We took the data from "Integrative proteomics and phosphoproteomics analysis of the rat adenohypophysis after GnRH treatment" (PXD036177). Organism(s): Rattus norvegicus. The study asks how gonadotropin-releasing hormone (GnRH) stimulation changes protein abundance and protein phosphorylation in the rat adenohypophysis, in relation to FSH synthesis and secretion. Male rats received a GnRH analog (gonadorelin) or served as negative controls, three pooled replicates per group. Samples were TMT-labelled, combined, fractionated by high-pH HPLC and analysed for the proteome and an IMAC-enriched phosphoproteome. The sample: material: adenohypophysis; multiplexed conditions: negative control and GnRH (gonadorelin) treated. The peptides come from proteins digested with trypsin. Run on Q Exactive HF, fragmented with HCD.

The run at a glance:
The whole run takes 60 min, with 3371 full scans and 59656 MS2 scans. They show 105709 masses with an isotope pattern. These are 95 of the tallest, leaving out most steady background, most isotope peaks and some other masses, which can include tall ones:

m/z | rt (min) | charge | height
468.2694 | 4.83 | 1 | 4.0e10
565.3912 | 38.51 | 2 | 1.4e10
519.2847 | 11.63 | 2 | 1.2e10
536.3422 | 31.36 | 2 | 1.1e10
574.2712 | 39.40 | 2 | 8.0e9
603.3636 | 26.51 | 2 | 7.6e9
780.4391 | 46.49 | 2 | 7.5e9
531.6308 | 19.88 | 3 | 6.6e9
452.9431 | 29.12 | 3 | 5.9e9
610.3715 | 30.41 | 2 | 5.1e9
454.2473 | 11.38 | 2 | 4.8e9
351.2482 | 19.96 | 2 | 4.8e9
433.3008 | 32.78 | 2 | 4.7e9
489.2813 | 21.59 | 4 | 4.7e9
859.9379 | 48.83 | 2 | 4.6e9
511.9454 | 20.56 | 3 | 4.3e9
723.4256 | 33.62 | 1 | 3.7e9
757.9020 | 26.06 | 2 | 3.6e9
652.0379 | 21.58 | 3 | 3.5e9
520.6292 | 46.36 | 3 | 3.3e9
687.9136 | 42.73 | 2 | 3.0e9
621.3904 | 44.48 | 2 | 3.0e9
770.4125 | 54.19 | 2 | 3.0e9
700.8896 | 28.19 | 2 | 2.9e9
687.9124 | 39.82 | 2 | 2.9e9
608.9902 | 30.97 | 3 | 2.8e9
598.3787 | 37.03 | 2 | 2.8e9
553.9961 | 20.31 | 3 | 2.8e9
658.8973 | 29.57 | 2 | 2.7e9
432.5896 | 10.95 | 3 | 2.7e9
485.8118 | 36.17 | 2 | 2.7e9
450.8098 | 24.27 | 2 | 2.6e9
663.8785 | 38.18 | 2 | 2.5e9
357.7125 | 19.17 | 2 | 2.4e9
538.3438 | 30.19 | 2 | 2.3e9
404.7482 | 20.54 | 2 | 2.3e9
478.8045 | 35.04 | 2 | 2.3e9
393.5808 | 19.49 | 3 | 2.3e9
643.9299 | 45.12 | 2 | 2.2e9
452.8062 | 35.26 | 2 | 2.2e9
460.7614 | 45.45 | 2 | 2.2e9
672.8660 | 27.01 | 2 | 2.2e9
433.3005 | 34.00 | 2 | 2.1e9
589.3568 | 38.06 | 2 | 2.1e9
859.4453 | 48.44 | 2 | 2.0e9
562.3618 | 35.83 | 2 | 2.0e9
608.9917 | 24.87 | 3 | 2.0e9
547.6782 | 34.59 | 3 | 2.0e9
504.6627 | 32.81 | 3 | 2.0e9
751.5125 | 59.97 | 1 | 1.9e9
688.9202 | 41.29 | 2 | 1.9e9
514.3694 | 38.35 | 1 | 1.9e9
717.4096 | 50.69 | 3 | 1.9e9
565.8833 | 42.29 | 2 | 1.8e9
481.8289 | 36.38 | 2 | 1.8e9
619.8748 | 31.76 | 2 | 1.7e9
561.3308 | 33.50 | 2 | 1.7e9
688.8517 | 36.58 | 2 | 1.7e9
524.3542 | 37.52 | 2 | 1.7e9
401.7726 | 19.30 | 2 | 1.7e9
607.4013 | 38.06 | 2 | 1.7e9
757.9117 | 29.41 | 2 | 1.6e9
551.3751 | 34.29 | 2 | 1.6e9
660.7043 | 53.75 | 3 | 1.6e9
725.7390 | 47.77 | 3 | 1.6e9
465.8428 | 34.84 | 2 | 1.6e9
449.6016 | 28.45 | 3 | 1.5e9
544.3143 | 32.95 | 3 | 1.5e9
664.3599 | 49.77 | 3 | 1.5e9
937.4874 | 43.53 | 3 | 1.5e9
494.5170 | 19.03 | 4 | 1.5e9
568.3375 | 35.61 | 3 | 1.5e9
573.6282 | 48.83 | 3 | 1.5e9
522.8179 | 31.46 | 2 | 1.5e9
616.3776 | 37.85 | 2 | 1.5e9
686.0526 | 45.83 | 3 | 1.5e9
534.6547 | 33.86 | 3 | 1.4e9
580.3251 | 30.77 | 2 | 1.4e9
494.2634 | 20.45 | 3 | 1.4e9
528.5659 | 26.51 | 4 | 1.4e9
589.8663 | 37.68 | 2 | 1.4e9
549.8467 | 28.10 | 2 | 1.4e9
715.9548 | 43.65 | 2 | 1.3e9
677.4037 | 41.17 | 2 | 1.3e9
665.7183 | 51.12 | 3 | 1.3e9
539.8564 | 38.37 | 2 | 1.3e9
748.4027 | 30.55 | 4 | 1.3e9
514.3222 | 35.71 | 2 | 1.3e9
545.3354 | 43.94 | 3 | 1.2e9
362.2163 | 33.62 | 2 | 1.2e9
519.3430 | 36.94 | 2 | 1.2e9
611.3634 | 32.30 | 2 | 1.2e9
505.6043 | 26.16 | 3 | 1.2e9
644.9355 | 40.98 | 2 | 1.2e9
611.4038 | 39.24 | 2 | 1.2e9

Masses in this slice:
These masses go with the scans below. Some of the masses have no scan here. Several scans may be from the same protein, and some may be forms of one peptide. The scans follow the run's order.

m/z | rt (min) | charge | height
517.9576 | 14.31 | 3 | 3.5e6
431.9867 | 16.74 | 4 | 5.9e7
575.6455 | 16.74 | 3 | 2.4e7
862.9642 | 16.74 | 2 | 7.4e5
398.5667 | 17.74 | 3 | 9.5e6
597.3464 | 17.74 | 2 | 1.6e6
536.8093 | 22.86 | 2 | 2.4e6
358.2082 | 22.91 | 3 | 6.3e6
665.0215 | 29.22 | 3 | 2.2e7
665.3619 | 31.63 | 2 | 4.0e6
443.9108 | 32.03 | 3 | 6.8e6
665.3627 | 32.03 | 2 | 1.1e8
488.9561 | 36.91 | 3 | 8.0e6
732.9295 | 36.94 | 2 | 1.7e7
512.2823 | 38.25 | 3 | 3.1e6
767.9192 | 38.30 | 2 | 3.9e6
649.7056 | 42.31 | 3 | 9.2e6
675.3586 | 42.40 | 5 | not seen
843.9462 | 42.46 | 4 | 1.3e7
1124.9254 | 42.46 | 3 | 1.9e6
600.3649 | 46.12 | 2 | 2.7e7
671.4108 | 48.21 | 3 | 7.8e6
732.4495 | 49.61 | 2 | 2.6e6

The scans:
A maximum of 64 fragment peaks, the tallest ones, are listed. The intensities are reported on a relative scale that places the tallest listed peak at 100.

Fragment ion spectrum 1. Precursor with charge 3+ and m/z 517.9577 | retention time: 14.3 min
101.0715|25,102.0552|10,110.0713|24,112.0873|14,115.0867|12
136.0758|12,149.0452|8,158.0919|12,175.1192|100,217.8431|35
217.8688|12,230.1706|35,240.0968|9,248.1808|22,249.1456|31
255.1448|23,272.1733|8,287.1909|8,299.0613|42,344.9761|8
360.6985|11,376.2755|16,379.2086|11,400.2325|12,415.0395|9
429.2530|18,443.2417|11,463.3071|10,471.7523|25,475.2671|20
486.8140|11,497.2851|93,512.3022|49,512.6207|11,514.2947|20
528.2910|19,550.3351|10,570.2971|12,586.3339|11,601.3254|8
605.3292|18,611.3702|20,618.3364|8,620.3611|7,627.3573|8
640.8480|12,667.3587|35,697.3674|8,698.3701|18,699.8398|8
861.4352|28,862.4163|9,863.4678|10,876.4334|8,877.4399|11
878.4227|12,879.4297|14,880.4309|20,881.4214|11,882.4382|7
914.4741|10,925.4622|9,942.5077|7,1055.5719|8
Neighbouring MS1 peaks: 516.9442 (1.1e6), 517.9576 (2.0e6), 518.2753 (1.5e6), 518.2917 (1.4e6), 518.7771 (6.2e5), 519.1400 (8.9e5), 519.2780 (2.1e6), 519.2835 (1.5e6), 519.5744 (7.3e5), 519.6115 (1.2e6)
Peak assignments:
| m/z | ion |
|---|---|
| 175.1192 | y1 +R |
| 272.1733 | y2 +P |
| 400.2325 | y4 +GA |
| 497.2851 | y5 +P |
| 249.1456 | y5^2 |
| 379.2086 | b4^2 |
| 443.2417 | b5^2 +Q |
| 942.5077 | b6 +G |
| 471.7523 | b6^2 |
| 1055.5719 | b7 +L |
| 528.2910 | b7^2 |
| 605.3292 | b9^2 +PG |
| 640.8480 | b10^2 +A |
| 158.0919 | y1-NH3 |
| 255.1448 | y2-NH3 |
| 925.4622 | b6-NH3 |
| 101.0715 | Imm-Q |
| 102.0552 | Imm-E |
| 112.0873 | Imm-R-NH3 |
| 230.1706 | whole tag |
Proposed sequence: (tmt)-RQENQGLPGAPR
Match confidence: 0.99

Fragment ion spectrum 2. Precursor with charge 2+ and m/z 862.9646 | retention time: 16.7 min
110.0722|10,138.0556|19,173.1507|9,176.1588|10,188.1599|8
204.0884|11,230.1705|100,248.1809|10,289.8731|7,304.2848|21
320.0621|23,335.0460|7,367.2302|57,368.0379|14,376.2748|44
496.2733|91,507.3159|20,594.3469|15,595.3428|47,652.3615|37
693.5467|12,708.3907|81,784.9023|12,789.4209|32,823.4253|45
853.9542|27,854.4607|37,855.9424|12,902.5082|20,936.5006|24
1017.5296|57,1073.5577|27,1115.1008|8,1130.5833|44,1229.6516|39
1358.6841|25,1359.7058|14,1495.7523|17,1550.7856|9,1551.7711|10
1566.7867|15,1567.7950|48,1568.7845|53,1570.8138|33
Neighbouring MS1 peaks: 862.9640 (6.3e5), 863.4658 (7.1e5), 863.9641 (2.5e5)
Peak assignments:
| m/z | ion |
|---|---|
| 376.2748 | y1 +K(tmt) |
| 507.3159 | y2 +M |
| 594.3469 | y3 +S |
| 708.3907 | y4 +N |
| 823.4253 | y5 +D |
| 936.5006 | y6 +I |
| 1073.5577 | y7 +H |
| 1130.5833 | y8 +G |
| 1229.6516 | y9 +V |
| 1358.6841 | y10 +E |
| 367.2302 | b1 +(tmt)-H |
| 496.2733 | b2 +E |
| 595.3428 | b3 +V |
| 652.3615 | b4 +G |
| 789.4209 | b5 +H |
| 902.5082 | b6 +I |
| 1017.5296 | b7 +D |
| 853.9542 | p-H2O^2 |
| 854.4607 | p-NH3^2 |
| 110.0722 | Imm-H |
| 230.1705 | whole tag |
Proposed sequence: (tmt)-HEVGHIDNSMK(tmt)
Match confidence: 0.99

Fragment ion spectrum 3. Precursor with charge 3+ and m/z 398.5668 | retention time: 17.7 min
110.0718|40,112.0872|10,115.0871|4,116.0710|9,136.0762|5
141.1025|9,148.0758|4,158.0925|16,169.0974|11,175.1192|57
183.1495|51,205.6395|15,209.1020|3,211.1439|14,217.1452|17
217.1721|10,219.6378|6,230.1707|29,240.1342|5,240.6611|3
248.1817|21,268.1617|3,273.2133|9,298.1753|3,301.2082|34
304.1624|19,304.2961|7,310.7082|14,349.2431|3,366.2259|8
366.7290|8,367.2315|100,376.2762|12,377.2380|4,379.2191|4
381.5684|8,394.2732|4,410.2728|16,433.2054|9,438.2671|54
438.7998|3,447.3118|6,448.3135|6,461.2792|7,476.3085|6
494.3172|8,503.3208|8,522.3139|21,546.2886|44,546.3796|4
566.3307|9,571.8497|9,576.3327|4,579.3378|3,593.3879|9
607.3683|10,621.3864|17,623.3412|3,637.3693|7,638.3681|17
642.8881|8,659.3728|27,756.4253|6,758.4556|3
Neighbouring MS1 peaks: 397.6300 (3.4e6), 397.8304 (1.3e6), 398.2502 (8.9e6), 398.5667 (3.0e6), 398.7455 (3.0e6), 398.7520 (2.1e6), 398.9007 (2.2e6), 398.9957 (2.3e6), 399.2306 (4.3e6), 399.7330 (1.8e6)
Peak assignments:
| m/z | ion |
|---|---|
| 175.1192 | y1 +R |
| 304.1624 | y2 +E |
| 433.2054 | y3 +E |
| 546.2886 | y4 +L |
| 659.3728 | y5 +L |
| 756.4253 | y6 +P |
| 301.2082 | b1 +(tmt)-A |
| 438.2671 | b2 +H |
| 219.6378 | b2^2 |
| 268.1617 | b3^2 +P |
| 158.0925 | y1-NH3 |
| 273.2133 | a1 |
| 410.2728 | a2 |
| 110.0718 | Imm-H |
| 112.0872 | Imm-R-NH3 |
| 230.1707 | whole tag |
Proposed sequence: (tmt)-AHPLLEER
Match confidence: 0.99

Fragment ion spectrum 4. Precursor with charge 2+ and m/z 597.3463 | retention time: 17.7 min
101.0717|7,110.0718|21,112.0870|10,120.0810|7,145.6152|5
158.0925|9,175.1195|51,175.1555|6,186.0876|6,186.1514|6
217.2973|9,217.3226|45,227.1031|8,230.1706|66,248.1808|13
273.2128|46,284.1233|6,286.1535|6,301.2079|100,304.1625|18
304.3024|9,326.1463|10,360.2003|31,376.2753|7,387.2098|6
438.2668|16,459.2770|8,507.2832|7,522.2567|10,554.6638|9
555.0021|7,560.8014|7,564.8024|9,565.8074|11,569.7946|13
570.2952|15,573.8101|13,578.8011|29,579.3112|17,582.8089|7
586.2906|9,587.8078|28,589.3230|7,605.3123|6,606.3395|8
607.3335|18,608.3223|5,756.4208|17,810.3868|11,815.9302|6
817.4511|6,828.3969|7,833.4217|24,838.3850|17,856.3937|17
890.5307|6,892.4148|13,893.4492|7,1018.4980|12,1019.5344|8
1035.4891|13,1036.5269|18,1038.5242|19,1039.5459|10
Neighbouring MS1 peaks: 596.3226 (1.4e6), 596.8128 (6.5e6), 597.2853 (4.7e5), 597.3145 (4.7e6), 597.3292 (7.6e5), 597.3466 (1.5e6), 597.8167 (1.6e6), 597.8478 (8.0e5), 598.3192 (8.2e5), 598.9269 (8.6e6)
The same neutral mass as scan 3, at another charge and at about the same time. Recurring here: scan 3's b1, b2, y1, y2 and y6.
Peak assignments:
| m/z | ion |
|---|---|
| 175.1195 | y1 +R |
| 304.1625 | y2 +E |
| 756.4208 | y6 |
| 301.2079 | b1 +(tmt)-A |
| 438.2668 | b2 +H |
| 890.5307 | b6 |
| 158.0925 | y1-NH3 |
| 286.1535 | y2-H2O |
| 273.2128 | a1 |
| 110.0718 | Imm-H |
| 112.0870 | Imm-R-NH3 |
| 230.1706 | whole tag |
Proposed sequence: (tmt)-AHPLLEER
Match confidence: 0.90

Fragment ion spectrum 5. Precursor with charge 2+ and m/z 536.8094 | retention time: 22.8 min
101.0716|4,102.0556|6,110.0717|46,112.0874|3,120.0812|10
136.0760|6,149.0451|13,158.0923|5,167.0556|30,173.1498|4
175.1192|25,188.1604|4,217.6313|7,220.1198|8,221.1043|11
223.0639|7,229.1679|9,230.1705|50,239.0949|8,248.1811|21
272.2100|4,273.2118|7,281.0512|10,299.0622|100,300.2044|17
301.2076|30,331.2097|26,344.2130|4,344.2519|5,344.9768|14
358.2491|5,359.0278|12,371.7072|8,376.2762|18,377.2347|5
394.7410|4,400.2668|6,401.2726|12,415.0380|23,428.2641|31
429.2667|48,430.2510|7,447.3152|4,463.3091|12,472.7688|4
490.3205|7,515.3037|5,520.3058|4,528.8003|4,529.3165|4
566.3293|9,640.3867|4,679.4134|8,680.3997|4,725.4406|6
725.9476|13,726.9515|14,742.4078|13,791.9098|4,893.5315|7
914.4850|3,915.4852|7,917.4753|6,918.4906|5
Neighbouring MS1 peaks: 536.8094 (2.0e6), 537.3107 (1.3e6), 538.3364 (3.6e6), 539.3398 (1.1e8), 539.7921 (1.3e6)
Peak assignments:
| m/z | ion |
|---|---|
| 175.1192 | y1 +R |
| 331.2097 | y3 +VG |
| 377.2347 | b1 +(tmt)-F |
| 490.3205 | b2 +L |
| 742.4078 | b4 +HD |
| 371.7072 | b4^2 |
| 158.0923 | y1-NH3 |
| 110.0717 | Imm-H |
| 112.0874 | Imm-R-NH3 |
| 120.0812 | Imm-F |
| 230.1705 | whole tag |
Proposed sequence: (tmt)-FLHDVGR
Match confidence: 0.95

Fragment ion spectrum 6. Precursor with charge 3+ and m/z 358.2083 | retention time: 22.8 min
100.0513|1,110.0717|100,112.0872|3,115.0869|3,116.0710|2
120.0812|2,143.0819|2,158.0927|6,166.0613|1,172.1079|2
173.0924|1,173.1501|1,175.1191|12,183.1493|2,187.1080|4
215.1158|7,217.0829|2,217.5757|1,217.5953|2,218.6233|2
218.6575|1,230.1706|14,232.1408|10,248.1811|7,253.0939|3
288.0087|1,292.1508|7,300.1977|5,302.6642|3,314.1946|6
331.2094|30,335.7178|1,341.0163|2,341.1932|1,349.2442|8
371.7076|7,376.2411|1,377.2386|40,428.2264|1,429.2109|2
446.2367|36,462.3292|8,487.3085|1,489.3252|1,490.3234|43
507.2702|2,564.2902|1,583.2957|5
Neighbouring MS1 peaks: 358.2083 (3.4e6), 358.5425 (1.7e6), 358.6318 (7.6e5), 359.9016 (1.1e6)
Same neutral mass as scan 5, at another charge and at about the same time. The peaks in common include that scan's b1, b2, b4^2, y1 and y3.
Peak assignments:
| m/z | ion |
|---|---|
| 175.1191 | y1 +R |
| 232.1408 | y2 +G |
| 331.2094 | y3 +V |
| 446.2367 | y4 +D |
| 583.2957 | y5 +H |
| 292.1508 | y5^2 |
| 377.2386 | b1 +(tmt)-F |
| 490.3234 | b2 +L |
| 314.1946 | b3^2 +H |
| 371.7076 | b4^2 +D |
| 158.0927 | y1-NH3 |
| 215.1158 | y2-NH3 |
| 428.2264 | y4-H2O |
| 429.2109 | y4-NH3 |
| 349.2442 | a1 |
| 462.3292 | a2 |
| 253.0939 | internal HD |
| 110.0717 | Imm-H |
| 112.0872 | Imm-R-NH3 |
| 120.0812 | Imm-F |
| 230.1706 | whole tag |
Proposed sequence: (tmt)-FLHDVGR
Match confidence: 0.99

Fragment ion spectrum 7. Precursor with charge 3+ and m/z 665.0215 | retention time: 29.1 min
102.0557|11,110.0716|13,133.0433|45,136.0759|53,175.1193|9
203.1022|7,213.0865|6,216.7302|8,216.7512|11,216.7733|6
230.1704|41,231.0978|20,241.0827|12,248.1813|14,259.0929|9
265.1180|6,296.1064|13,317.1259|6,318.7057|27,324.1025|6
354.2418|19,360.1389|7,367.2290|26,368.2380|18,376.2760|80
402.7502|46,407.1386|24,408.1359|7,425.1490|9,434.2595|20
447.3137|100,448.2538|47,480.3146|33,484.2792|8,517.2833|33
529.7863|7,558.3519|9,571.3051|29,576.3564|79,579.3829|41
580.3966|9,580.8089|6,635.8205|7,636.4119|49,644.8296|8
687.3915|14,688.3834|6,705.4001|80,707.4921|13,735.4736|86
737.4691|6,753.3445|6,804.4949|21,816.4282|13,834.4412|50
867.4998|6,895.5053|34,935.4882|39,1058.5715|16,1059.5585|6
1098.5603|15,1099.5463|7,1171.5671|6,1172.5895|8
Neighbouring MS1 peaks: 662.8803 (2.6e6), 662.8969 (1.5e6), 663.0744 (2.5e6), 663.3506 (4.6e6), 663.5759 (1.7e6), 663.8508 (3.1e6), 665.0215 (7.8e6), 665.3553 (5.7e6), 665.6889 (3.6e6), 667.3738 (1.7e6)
Peak assignments:
| m/z | ion |
|---|---|
| 376.2760 | y1 +K(tmt) |
| 447.3137 | y2 +A |
| 576.3564 | y3 +E |
| 705.4001 | y4 +E |
| 834.4412 | y5 +E |
| 935.4882 | y6 +T |
| 1098.5603 | y7 +Y |
| 367.2290 | b1 +(tmt)-H |
| 480.3146 | b2 +L |
| 579.3829 | b3 +V |
| 636.4119 | b4 +G |
| 318.7057 | b4^2 |
| 735.4736 | b5 +V |
| 368.2380 | b5^2 |
| 895.5053 | b6 +C(cam) |
| 448.2538 | b6^2 |
| 1058.5715 | b7 +Y |
| 529.7863 | b7^2 |
| 644.8296 | b9^2 +TE |
| 558.3519 | y3-H2O |
| 687.3915 | y4-H2O |
| 816.4282 | y5-H2O |
| 571.3051 | b8-H2O^2 |
| 635.8205 | b9-H2O^2 |
| 203.1022 | internal TE-CO |
| 213.0865 | internal TE-H2O |
| 231.0978 | internal TE |
| 241.0827 | internal EE-H2O |
| 259.0929 | internal EE |
| 265.1180 | internal YT |
| 296.1064 | internal C(cam)Y-CO |
| 317.1259 | internal GVC(cam) |
| 324.1025 | internal C(cam)Y |
| 360.1389 | internal TEE |
| 407.1386 | internal C(cam)YT-H2O |
| 425.1490 | internal C(cam)YT |
| 102.0557 | Imm-E |
| 110.0716 | Imm-H |
| 133.0433 | Imm-C(cam) |
| 136.0759 | Imm-Y |
| 230.1704 | whole tag |
Proposed sequence: (tmt)-HLVGVC(cam)YTEEEAK(tmt)
Match confidence: 0.99

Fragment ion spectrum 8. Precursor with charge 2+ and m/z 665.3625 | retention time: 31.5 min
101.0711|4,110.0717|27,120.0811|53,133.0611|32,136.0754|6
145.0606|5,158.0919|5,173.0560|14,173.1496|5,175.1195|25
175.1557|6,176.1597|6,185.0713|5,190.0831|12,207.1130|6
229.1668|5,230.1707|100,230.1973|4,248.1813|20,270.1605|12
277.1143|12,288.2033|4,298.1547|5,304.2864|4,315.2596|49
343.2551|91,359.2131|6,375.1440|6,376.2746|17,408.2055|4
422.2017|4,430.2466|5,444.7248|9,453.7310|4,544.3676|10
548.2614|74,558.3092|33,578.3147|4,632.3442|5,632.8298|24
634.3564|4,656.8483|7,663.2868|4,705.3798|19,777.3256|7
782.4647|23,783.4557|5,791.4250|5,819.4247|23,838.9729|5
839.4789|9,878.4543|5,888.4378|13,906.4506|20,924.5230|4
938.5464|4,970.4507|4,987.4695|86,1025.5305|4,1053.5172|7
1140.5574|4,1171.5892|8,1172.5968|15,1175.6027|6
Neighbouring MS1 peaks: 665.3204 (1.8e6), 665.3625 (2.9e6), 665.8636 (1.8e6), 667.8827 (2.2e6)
Peak assignments:
| m/z | ion |
|---|---|
| 175.1195 | y1 +R |
| 548.2614 | y5 |
| 663.2868 | y6 +N(deam) |
| 777.3256 | y7 +N |
| 987.4695 | y9 +PL |
| 343.2551 | b1 +(tmt)-I |
| 782.4647 | b5 |
| 839.4789 | b6 +G |
| 938.5464 | b7 +V |
| 158.0919 | y1-NH3 |
| 375.1440 | y3-NH3 |
| 970.4507 | y9-NH3 |
| 315.2596 | a1 |
| 656.8483 | p-NH3^2 |
| 230.1707 | whole tag |
Proposed sequence: (tmt)-IPLNN(deam)GVGC(cam)R
Match confidence: 0.99

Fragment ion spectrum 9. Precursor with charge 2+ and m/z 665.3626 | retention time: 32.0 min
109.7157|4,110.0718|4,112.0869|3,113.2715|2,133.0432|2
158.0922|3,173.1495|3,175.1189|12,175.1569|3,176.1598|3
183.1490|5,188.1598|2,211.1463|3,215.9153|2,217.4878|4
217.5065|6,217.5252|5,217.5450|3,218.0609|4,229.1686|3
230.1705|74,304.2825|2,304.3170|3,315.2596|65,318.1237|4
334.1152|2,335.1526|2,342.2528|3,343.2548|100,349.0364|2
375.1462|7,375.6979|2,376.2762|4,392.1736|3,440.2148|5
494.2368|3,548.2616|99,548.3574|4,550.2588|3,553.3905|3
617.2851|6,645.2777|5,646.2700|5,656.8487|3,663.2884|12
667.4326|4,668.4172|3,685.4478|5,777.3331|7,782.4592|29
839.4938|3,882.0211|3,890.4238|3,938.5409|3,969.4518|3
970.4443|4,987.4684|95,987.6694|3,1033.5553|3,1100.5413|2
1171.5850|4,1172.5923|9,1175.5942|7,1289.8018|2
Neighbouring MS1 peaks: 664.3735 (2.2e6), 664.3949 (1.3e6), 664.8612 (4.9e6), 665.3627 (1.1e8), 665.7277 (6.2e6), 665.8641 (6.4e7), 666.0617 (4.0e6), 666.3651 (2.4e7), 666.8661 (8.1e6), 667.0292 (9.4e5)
The same precursor as scan 8. The peaks in common include scan 8's b5, b6, b7, y1, y5, y6, y7 and y9.
Peak assignments:
| m/z | ion |
|---|---|
| 175.1189 | y1 +R |
| 335.1526 | y2 +C(cam) |
| 392.1736 | y3 +G |
| 548.2616 | y5 +GV |
| 663.2884 | y6 +N(deam) |
| 777.3331 | y7 +N |
| 890.4238 | y8 +L |
| 987.4684 | y9 +P |
| 494.2368 | y9^2 |
| 343.2548 | b1 +(tmt)-I |
| 553.3905 | b3 +PL |
| 667.4326 | b4 +N |
| 782.4592 | b5 +N(deam) |
| 839.4938 | b6 +G |
| 938.5409 | b7 +V |
| 158.0922 | y1-NH3 |
| 318.1237 | y2-NH3 |
| 375.1462 | y3-NH3 |
| 646.2700 | y6-NH3 |
| 970.4443 | y9-NH3 |
| 315.2596 | a1 |
| 656.8487 | p-NH3^2 |
| 183.1490 | internal PL-CO |
| 211.1463 | internal PL |
| 218.0609 | internal GC(cam) |
| 440.2148 | internal PLNN(deam) |
| 112.0869 | Imm-R-NH3 |
| 133.0432 | Imm-C(cam) |
| 230.1705 | whole tag |
Proposed sequence: (tmt)-IPLNN(deam)GVGC(cam)R
Match confidence: 0.99

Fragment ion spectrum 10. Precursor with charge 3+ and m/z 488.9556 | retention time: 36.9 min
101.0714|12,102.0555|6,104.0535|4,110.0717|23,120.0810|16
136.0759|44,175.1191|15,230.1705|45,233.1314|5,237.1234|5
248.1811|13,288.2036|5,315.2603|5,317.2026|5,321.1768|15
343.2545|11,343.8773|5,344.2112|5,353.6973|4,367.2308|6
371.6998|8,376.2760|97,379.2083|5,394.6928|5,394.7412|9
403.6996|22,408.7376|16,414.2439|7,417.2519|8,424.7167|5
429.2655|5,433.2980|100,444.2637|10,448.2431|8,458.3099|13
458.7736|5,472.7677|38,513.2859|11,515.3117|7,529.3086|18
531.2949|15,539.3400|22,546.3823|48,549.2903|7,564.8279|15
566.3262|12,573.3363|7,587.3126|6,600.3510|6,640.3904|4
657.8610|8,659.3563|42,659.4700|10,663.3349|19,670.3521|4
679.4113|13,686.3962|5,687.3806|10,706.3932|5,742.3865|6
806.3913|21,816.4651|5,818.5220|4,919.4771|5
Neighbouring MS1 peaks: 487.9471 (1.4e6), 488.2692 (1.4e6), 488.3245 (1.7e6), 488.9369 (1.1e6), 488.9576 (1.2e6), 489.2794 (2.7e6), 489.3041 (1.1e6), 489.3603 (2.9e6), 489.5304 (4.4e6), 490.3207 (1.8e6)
Peak assignments:
| m/z | ion |
|---|---|
| 376.2760 | y1 +K(tmt) |
| 433.2980 | y2 +G |
| 546.3823 | y3 +L |
| 659.4700 | y4 +L |
| 444.2637 | b2 +(tmt)-DV |
| 531.2949 | b3 +S |
| 659.3563 | b4 +Q |
| 806.3913 | b5 +M(ox) |
| 919.4771 | b6 +L |
| 513.2859 | b3-H2O |
| 317.2026 | a1 |
| 101.0714 | Imm-Q |
| 104.0535 | Imm-M |
| 230.1705 | whole tag |
Proposed sequence: (tmt)-DVSQM(ox)LLGK(tmt)
Match confidence: 0.99
Likely interfering peptide: (tmt)-SMTNINDGLLR, 3+, precursor 488.27. Ions: y1 175.1191, y2 288.2036, b2 448.2431, y4 458.3099, b3 549.2903, y5 573.3363, b4 663.3349, y6 687.3806

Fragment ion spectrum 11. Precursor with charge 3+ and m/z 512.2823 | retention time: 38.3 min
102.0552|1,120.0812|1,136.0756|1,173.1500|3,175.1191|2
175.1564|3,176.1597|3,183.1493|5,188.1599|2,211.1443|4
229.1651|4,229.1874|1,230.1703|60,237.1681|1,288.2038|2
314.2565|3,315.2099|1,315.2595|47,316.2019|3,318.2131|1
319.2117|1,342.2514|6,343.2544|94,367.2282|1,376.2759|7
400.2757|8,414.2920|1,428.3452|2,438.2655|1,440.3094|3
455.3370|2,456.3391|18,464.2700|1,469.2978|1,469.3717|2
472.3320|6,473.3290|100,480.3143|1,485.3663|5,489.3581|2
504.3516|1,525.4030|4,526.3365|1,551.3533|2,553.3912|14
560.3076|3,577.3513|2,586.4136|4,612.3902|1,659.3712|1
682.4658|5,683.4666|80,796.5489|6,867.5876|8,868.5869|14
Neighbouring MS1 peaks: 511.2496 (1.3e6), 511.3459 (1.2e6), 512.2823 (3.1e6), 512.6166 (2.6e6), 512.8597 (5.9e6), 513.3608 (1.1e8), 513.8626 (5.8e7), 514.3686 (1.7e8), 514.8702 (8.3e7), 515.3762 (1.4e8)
Peak assignments:
| m/z | ion |
|---|---|
| 175.1191 | y1 +R |
| 288.2038 | y2 +L |
| 400.2757 | b2 +(tmt)-AV |
| 560.3076 | b3 +C(cam) |
| 659.3712 | b4 +V |
| 102.0552 | Imm-E |
| 230.1703 | whole tag |
Proposed sequence: (tmt)-AVC(cam)VEAGM(ox)IALR
Match confidence: 0.90

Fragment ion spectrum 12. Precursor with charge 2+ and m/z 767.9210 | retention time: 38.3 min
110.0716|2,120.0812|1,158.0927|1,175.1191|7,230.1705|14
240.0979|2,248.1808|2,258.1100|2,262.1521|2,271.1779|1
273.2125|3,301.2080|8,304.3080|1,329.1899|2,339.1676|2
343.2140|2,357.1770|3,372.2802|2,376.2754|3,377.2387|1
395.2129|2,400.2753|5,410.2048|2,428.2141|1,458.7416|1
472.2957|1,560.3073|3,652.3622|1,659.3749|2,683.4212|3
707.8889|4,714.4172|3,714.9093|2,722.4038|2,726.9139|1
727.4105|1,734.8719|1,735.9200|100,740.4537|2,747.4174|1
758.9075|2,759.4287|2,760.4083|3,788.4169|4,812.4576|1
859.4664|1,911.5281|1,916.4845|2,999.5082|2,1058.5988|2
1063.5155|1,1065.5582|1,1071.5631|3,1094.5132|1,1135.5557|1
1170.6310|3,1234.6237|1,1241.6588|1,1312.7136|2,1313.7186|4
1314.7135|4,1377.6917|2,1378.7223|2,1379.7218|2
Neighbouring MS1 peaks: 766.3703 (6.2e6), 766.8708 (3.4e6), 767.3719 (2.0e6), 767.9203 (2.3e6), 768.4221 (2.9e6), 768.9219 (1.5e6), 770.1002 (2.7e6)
The same neutral mass as scan 11, in a different charge state and at about the same time. The peaks in common include that scan's b2, b3, b4 and y1.
Peak assignments:
| m/z | ion |
|---|---|
| 175.1191 | y1 +R |
| 747.4174 | y7 |
| 1135.5557 | y10 +C(cam)VE |
| 1234.6237 | y11 +V |
| 301.2080 | b1 +(tmt)-A |
| 400.2753 | b2 +V |
| 560.3073 | b3 +C(cam) |
| 659.3749 | b4 +V |
| 788.4169 | b5 +E |
| 916.4845 | b7 +AG |
| 1063.5155 | b8 +M(ox) |
| 158.0927 | y1-NH3 |
| 271.1779 | y2-NH3 |
| 683.4212 | y7-CH4SO |
| 812.4576 | y8-CH4SO |
| 911.5281 | y9-CH4SO |
| 1071.5631 | y10-CH4SO |
| 1170.6310 | y11-CH4SO |
| 999.5082 | b8-CH4SO |
| 273.2125 | a1 |
| 372.2802 | a2 |
| 735.9200 | p-CH4SO^2 |
| 758.9075 | p-H2O^2 |
| 230.1705 | whole tag |
Proposed sequence: (tmt)-AVC(cam)VEAGM(ox)IALR
Match confidence: 0.99

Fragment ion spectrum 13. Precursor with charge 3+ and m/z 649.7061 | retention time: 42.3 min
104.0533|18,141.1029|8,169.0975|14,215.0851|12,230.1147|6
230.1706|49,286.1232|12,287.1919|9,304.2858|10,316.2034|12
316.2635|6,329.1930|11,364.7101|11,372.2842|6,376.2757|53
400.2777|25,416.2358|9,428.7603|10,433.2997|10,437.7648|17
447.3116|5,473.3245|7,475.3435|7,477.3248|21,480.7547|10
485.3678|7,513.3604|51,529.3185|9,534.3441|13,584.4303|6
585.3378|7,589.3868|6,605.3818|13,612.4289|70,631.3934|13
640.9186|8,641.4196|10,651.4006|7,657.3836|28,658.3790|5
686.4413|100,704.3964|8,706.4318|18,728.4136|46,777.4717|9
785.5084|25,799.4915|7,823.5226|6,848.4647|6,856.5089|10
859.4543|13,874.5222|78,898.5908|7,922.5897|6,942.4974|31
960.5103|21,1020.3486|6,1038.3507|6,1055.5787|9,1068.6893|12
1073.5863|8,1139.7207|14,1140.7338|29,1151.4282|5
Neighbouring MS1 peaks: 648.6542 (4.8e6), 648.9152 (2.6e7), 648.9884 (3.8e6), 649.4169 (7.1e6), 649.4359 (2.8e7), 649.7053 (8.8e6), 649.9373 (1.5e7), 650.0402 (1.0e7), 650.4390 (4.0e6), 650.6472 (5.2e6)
Peak assignments:
| m/z | ion |
|---|---|
| 376.2757 | y1 +K(tmt) |
| 477.3248 | y2 +T |
| 605.3818 | y3 +Q |
| 706.4318 | y4 +T |
| 777.4717 | y5 +A |
| 874.5222 | y6 +P |
| 437.7648 | y6^2 |
| 416.2358 | b2 +(tmt)-AD |
| 529.3185 | b3 +L |
| 657.3836 | b4 +Q |
| 728.4136 | b5 +A |
| 859.4543 | b6 +M |
| 960.5103 | b7 +T |
| 1073.5863 | b8 +I |
| 856.5089 | y6-H2O |
| 428.7603 | y6-H2O^2 |
| 942.4974 | b7-H2O |
| 1055.5787 | b8-H2O |
| 104.0533 | Imm-M |
| 230.1706 | whole tag |
Proposed sequence: (tmt)-ADLQAMTIPATQTK(tmt)
Match confidence: 0.99

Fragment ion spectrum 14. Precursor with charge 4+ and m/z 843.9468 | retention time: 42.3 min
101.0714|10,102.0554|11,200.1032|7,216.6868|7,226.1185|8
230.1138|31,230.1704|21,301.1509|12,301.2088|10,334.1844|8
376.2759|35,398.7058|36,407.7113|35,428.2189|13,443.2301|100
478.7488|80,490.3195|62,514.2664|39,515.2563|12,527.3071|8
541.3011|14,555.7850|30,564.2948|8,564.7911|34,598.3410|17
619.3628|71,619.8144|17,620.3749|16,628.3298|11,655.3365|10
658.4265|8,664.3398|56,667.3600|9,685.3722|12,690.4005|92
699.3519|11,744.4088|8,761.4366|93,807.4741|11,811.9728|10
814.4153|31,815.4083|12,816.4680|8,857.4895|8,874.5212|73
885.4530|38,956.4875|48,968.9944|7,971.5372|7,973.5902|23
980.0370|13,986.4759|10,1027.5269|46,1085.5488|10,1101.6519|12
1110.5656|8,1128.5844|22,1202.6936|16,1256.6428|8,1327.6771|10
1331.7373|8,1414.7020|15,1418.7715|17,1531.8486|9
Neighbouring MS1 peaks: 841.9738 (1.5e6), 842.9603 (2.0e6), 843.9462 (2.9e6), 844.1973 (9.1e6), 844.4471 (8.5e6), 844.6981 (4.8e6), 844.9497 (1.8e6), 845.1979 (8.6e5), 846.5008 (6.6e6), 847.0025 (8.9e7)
Peak assignments:
| m/z | ion |
|---|---|
| 376.2759 | y1 +K(tmt) |
| 490.3195 | y2 +N |
| 619.3628 | y3 +E |
| 690.4005 | y4 +A |
| 761.4366 | y5 +A |
| 874.5212 | y6 +L |
| 973.5902 | y7 +V |
| 1101.6519 | y8 +Q |
| 1202.6936 | y9 +T |
| 1331.7373 | y10 +E |
| 1418.7715 | y11 +S |
| 1531.8486 | y12 +L |
| 980.0370 | y16^2 |
| 301.2088 | b1 +(tmt)-A |
| 527.3071 | b3 +PE |
| 598.3410 | b4 +A |
| 685.3722 | b5 +S |
| 814.4153 | b6 +E |
| 885.4530 | b7 +A |
| 956.4875 | b8 +A |
| 1027.5269 | b9 +A |
| 1128.5844 | b10 +T |
| 1256.6428 | b11 +Q |
| 1327.6771 | b12 +A |
| 1414.7020 | b13 +S |
| 744.4088 | y5-NH3 |
| 857.4895 | y6-NH3 |
| 667.3600 | b5-H2O |
| 1110.5656 | b10-H2O |
| 200.1032 | internal QA |
| 230.1138 | internal TQ |
| 301.1509 | internal ATQ |
| 541.3011 | internal PTTQL |
| 628.3298 | internal PTTQLS |
| 101.0714 | Imm-Q |
| 102.0554 | Imm-E |
| 230.1704 | whole tag |
Proposed sequence: (tmt)-APEASEAAATQASPTTQLSETQVLAAENK(tmt)
Match confidence: 0.99

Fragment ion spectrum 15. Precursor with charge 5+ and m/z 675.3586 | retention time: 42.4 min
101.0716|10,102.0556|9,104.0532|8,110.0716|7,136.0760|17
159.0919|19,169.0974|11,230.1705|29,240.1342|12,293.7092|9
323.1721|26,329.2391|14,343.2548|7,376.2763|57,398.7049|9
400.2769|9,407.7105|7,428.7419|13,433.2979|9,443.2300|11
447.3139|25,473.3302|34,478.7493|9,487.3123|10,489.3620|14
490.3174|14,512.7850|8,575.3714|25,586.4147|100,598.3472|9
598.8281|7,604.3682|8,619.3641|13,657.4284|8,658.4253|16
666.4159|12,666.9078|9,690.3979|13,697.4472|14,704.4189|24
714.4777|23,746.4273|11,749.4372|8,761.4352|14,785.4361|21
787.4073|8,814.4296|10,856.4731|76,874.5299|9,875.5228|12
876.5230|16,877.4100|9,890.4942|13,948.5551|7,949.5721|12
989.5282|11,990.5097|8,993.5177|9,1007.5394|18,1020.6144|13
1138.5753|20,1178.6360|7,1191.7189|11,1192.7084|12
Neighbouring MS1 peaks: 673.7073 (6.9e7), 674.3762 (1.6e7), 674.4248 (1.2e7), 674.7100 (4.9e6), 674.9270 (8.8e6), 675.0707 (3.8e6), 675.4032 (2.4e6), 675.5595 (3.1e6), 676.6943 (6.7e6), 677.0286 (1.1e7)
Same neutral mass as scan 14, at another charge and at about the same time. Shared peaks include that scan's b4, b6, y1, y2, y3, y4, y5 and y6.
Peak assignments:
| m/z | ion |
|---|---|
| 376.2763 | y1 +K(tmt) |
| 490.3174 | y2 +N |
| 619.3641 | y3 +E |
| 690.3979 | y4 +A |
| 761.4352 | y5 +A |
| 874.5299 | y6 +L |
| 598.3472 | b4 |
| 814.4296 | b6 +SE |
| 101.0716 | Imm-Q |
| 102.0556 | Imm-E |
| 230.1705 | whole tag |
Proposed sequence: (tmt)-APEASEAAATQASPTTQLSETQVLAAENK(tmt)
Match confidence: 0.90

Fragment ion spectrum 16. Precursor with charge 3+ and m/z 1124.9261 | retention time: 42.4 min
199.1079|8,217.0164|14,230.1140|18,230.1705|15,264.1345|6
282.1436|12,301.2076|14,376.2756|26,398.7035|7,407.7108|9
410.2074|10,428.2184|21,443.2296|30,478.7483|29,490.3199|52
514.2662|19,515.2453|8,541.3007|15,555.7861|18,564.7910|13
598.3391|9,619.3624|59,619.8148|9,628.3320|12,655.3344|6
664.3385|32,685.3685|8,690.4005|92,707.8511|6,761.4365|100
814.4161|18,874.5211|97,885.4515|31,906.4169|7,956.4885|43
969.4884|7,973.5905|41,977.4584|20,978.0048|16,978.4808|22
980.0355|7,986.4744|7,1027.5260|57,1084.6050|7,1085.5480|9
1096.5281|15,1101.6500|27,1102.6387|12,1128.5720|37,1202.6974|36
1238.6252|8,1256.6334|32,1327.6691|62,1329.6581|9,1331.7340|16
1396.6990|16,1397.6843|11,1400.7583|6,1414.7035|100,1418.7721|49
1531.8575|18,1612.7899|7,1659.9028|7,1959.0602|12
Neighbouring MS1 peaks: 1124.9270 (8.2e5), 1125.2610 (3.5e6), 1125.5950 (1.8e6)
Same neutral mass as scan 15, in a different charge state and at about the same time. Recurring here: that scan's b4, b6, y1, y2, y3, y4, y5 and y6.
Peak assignments:
| m/z | ion |
|---|---|
| 376.2756 | y1 +K(tmt) |
| 490.3199 | y2 +N |
| 619.3624 | y3 +E |
| 690.4005 | y4 +A |
| 761.4365 | y5 +A |
| 874.5211 | y6 +L |
| 973.5905 | y7 +V |
| 1101.6500 | y8 +Q |
| 1202.6974 | y9 +T |
| 1331.7340 | y10 +E |
| 1418.7721 | y11 +S |
| 1531.8575 | y12 +L |
| 1659.9028 | y13 +Q |
| 1959.0602 | y16 +PTT |
| 980.0355 | y16^2 |
| 301.2076 | b1 +(tmt)-A |
| 598.3391 | b4 +PEA |
| 685.3685 | b5 +S |
| 814.4161 | b6 +E |
| 885.4515 | b7 +A |
| 956.4885 | b8 +A |
| 1027.5260 | b9 +A |
| 1128.5720 | b10 +T |
| 1256.6334 | b11 +Q |
| 1327.6691 | b12 +A |
| 1414.7035 | b13 +S |
| 1612.7899 | b15 +PT |
| 1400.7583 | y11-H2O |
| 1238.6252 | b11-H2O |
| 1396.6990 | b13-H2O |
| 1397.6843 | b13-NH3 |
| 199.1079 | internal PT |
| 230.1140 | internal TQ |
| 541.3007 | internal PTTQL |
| 628.3320 | internal PTTQLS |
| 230.1705 | whole tag |
Proposed sequence: (tmt)-APEASEAAATQASPTTQLSETQVLAAENK(tmt)
Match confidence: 0.99

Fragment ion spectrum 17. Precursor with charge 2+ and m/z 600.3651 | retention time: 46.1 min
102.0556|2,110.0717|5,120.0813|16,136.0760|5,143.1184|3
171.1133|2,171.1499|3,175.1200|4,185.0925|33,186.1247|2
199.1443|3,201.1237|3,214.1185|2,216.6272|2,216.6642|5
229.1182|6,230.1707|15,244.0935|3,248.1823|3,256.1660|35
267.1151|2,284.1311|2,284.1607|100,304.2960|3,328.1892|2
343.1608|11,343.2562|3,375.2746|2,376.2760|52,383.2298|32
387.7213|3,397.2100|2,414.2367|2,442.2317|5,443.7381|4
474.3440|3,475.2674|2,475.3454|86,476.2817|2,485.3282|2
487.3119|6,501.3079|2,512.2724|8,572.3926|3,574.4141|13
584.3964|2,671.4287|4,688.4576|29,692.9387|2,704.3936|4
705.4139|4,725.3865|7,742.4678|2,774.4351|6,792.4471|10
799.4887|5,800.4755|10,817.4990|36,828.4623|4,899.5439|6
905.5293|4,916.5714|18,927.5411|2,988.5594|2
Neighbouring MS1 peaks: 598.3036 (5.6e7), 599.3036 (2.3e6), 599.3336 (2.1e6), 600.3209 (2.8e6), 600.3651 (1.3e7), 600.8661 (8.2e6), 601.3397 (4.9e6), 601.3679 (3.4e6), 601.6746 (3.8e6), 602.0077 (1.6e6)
Peak assignments:
| m/z | ion |
|---|---|
| 376.2760 | y1 +K(tmt) |
| 475.3454 | y2 +V |
| 574.4141 | y3 +V |
| 688.4576 | y4 +N |
| 817.4990 | y5 +E |
| 916.5714 | y6 +V |
| 185.0925 | b2 +(ac)-AA |
| 284.1607 | b3 +V |
| 383.2298 | b4 +V |
| 512.2724 | b5 +E |
| 725.3865 | b7 +NV |
| 671.4287 | y4-NH3 |
| 799.4887 | y5-H2O |
| 800.4755 | y5-NH3 |
| 899.5439 | y6-NH3 |
| 256.1660 | a3 |
| 143.1184 | internal AV-CO |
| 171.1133 | internal AV |
| 171.1499 | internal VV-CO |
| 186.1247 | internal NV-CO |
| 199.1443 | internal VV |
| 201.1237 | internal VE-CO |
| 214.1185 | internal NV |
| 229.1182 | internal VE |
| 244.0935 | internal EN |
| 328.1892 | internal VVE |
| 343.1608 | internal VEN |
| 442.2317 | internal VVEN |
| 102.0556 | Imm-E |
| 230.1707 | whole tag |
Proposed sequence: (ac)-AAVVENVVK(tmt)
Match confidence: 0.99

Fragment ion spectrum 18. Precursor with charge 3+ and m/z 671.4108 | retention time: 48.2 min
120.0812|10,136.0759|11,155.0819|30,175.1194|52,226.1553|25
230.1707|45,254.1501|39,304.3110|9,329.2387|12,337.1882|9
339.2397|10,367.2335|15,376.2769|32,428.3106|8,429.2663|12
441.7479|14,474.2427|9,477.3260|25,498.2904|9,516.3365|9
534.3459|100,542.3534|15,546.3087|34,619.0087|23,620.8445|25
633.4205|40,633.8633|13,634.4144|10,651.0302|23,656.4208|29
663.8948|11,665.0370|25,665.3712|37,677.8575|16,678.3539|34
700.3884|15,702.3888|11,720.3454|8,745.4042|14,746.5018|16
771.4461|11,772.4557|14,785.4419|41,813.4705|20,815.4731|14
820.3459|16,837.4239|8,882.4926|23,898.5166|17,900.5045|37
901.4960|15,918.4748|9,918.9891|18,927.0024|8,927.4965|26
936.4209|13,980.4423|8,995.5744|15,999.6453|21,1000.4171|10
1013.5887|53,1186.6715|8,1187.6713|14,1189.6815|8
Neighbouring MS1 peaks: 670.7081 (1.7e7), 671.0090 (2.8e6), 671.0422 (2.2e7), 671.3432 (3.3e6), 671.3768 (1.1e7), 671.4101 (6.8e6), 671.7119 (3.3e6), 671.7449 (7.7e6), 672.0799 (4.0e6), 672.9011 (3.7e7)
Peak assignments:
| m/z | ion |
|---|---|
| 376.2769 | y1 +K(tmt) |
| 477.3260 | y2 +T |
| 534.3459 | y3 +G |
| 633.4205 | y4 +V |
| 746.5018 | y5 +L |
| 999.6453 | y8 +PGV |
| 546.3087 | b3 +(tmt)-SQT |
| 700.3884 | b5 +PG |
| 813.4705 | b6 +I |
| 900.5045 | b7 +S |
| 1013.5887 | b8 +L |
| 516.3365 | y3-H2O |
| 882.4926 | b7-H2O |
| 995.5744 | b8-H2O |
| 254.1501 | internal PGV |
| 367.2335 | internal LPGV |
| 230.1707 | whole tag |
Proposed sequence: (tmt)-SQTPGISLPGVLVGTK(tmt)
Match confidence: 0.99

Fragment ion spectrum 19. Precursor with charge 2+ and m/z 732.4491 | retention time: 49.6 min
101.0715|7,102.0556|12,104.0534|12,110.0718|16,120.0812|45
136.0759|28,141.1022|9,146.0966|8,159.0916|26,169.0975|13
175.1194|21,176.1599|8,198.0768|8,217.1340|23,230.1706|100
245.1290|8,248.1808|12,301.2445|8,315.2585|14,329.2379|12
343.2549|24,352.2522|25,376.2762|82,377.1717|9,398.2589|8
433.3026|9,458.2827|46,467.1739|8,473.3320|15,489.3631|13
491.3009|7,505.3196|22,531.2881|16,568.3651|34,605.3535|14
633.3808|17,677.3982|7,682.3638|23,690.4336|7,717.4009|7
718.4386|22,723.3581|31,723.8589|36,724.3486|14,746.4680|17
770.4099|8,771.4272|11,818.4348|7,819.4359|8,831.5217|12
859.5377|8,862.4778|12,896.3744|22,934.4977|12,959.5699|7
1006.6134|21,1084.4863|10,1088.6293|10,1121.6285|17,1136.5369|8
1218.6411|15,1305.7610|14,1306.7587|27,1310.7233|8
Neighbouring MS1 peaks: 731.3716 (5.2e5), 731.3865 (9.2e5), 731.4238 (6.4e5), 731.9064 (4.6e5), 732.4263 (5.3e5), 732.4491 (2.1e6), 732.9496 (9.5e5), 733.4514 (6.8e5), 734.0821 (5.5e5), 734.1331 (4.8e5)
Peak assignments:
| m/z | ion |
|---|---|
| 376.2762 | y1 +K(tmt) |
| 505.3196 | y2 +E |
| 633.3808 | y3 +Q |
| 746.4680 | y4 +L |
| 859.5377 | y5 +L |
| 1006.6134 | y6 +F |
| 1121.6285 | y7 +D |
| 343.2549 | b1 +(tmt)-L |
| 458.2827 | b2 +D |
| 605.3535 | b3 +F |
| 718.4386 | b4 +L |
| 831.5217 | b5 +L |
| 959.5699 | b6 +Q |
| 1088.6293 | b7 +E |
| 315.2585 | a1 |
| 101.0715 | Imm-Q |
| 102.0556 | Imm-E |
| 120.0812 | Imm-F |
| 230.1706 | whole tag |
Proposed sequence: (tmt)-LDFLLQEK(tmt)
Match confidence: 0.99

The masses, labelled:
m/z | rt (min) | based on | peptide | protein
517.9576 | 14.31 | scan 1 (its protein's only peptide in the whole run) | (tmt)-RQENQGLPGAPR | Apbb1ip (rests on one peptide)
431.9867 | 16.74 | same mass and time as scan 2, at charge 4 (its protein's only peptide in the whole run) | (tmt)-HEVGHIDNSMK(tmt) | Ergic1 (rests on one peptide)
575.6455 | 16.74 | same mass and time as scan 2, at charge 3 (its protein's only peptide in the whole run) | (tmt)-HEVGHIDNSMK(tmt) | Ergic1 (rests on one peptide)
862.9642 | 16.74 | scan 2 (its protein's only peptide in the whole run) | (tmt)-HEVGHIDNSMK(tmt) | Ergic1 (rests on one peptide)
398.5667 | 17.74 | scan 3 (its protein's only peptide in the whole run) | (tmt)-AHPLLEER | Ntan1 (rests on one peptide)
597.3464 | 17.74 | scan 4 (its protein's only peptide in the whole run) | (tmt)-AHPLLEER | Ntan1 (rests on one peptide)
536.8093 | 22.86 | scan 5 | (tmt)-FLHDVGR | Dus3l
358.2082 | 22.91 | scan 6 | (tmt)-FLHDVGR | Dus3l
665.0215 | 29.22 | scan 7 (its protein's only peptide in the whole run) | (tmt)-HLVGVC(cam)YTEEEAK(tmt) | Cyc1 (rests on one peptide)
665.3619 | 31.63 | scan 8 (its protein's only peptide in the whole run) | (tmt)-IPLNN(deam)GVGC(cam)R | Ergic1 (rests on one peptide)
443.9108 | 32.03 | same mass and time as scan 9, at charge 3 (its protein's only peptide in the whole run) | (tmt)-IPLNN(deam)GVGC(cam)R | Ergic1 (rests on one peptide)
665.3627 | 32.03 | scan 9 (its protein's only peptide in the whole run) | (tmt)-IPLNN(deam)GVGC(cam)R | Ergic1 (rests on one peptide)
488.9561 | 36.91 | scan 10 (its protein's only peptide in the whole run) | (tmt)-DVSQM(ox)LLGK(tmt) | Swi5 (rests on one peptide)
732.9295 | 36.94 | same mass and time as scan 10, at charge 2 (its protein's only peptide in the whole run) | (tmt)-DVSQM(ox)LLGK(tmt) | Swi5 (rests on one peptide)
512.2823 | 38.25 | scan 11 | (tmt)-AVC(cam)VEAGM(ox)IALR | Psmc3
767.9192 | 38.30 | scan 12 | (tmt)-AVC(cam)VEAGM(ox)IALR | Psmc3
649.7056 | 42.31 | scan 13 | (tmt)-ADLQAMTIPATQTK(tmt) | Maged2
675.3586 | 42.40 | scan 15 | (tmt)-APEASEAAATQASPTTQLSETQVLAAENK(tmt) | Maged2
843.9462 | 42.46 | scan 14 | (tmt)-APEASEAAATQASPTTQLSETQVLAAENK(tmt) | Maged2
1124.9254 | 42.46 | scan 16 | (tmt)-APEASEAAATQASPTTQLSETQVLAAENK(tmt) | Maged2
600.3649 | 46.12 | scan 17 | (ac)-AAVVENVVK(tmt) | Dpf2
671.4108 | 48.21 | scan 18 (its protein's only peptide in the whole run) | (tmt)-SQTPGISLPGVLVGTK(tmt) | Ift27 (rests on one peptide)
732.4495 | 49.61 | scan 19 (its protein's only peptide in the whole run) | (tmt)-LDFLLQEK(tmt) | Wwc2 (rests on one peptide)

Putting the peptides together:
- Scans 2, 8 and 9: 2 peptides of Endoplasmic reticulum-Golgi intermediate compartment protein (Ergic1, A0ABK0LBR7). These scans cover residues 119-139 of its 313 residues.
- Scans 13, 14, 15 and 16: 2 peptides of Melanoma-associated antigen D1 (Maged2, Q9EPI7). These scans cover residues 72-100 and 111-124 of its 618 residues.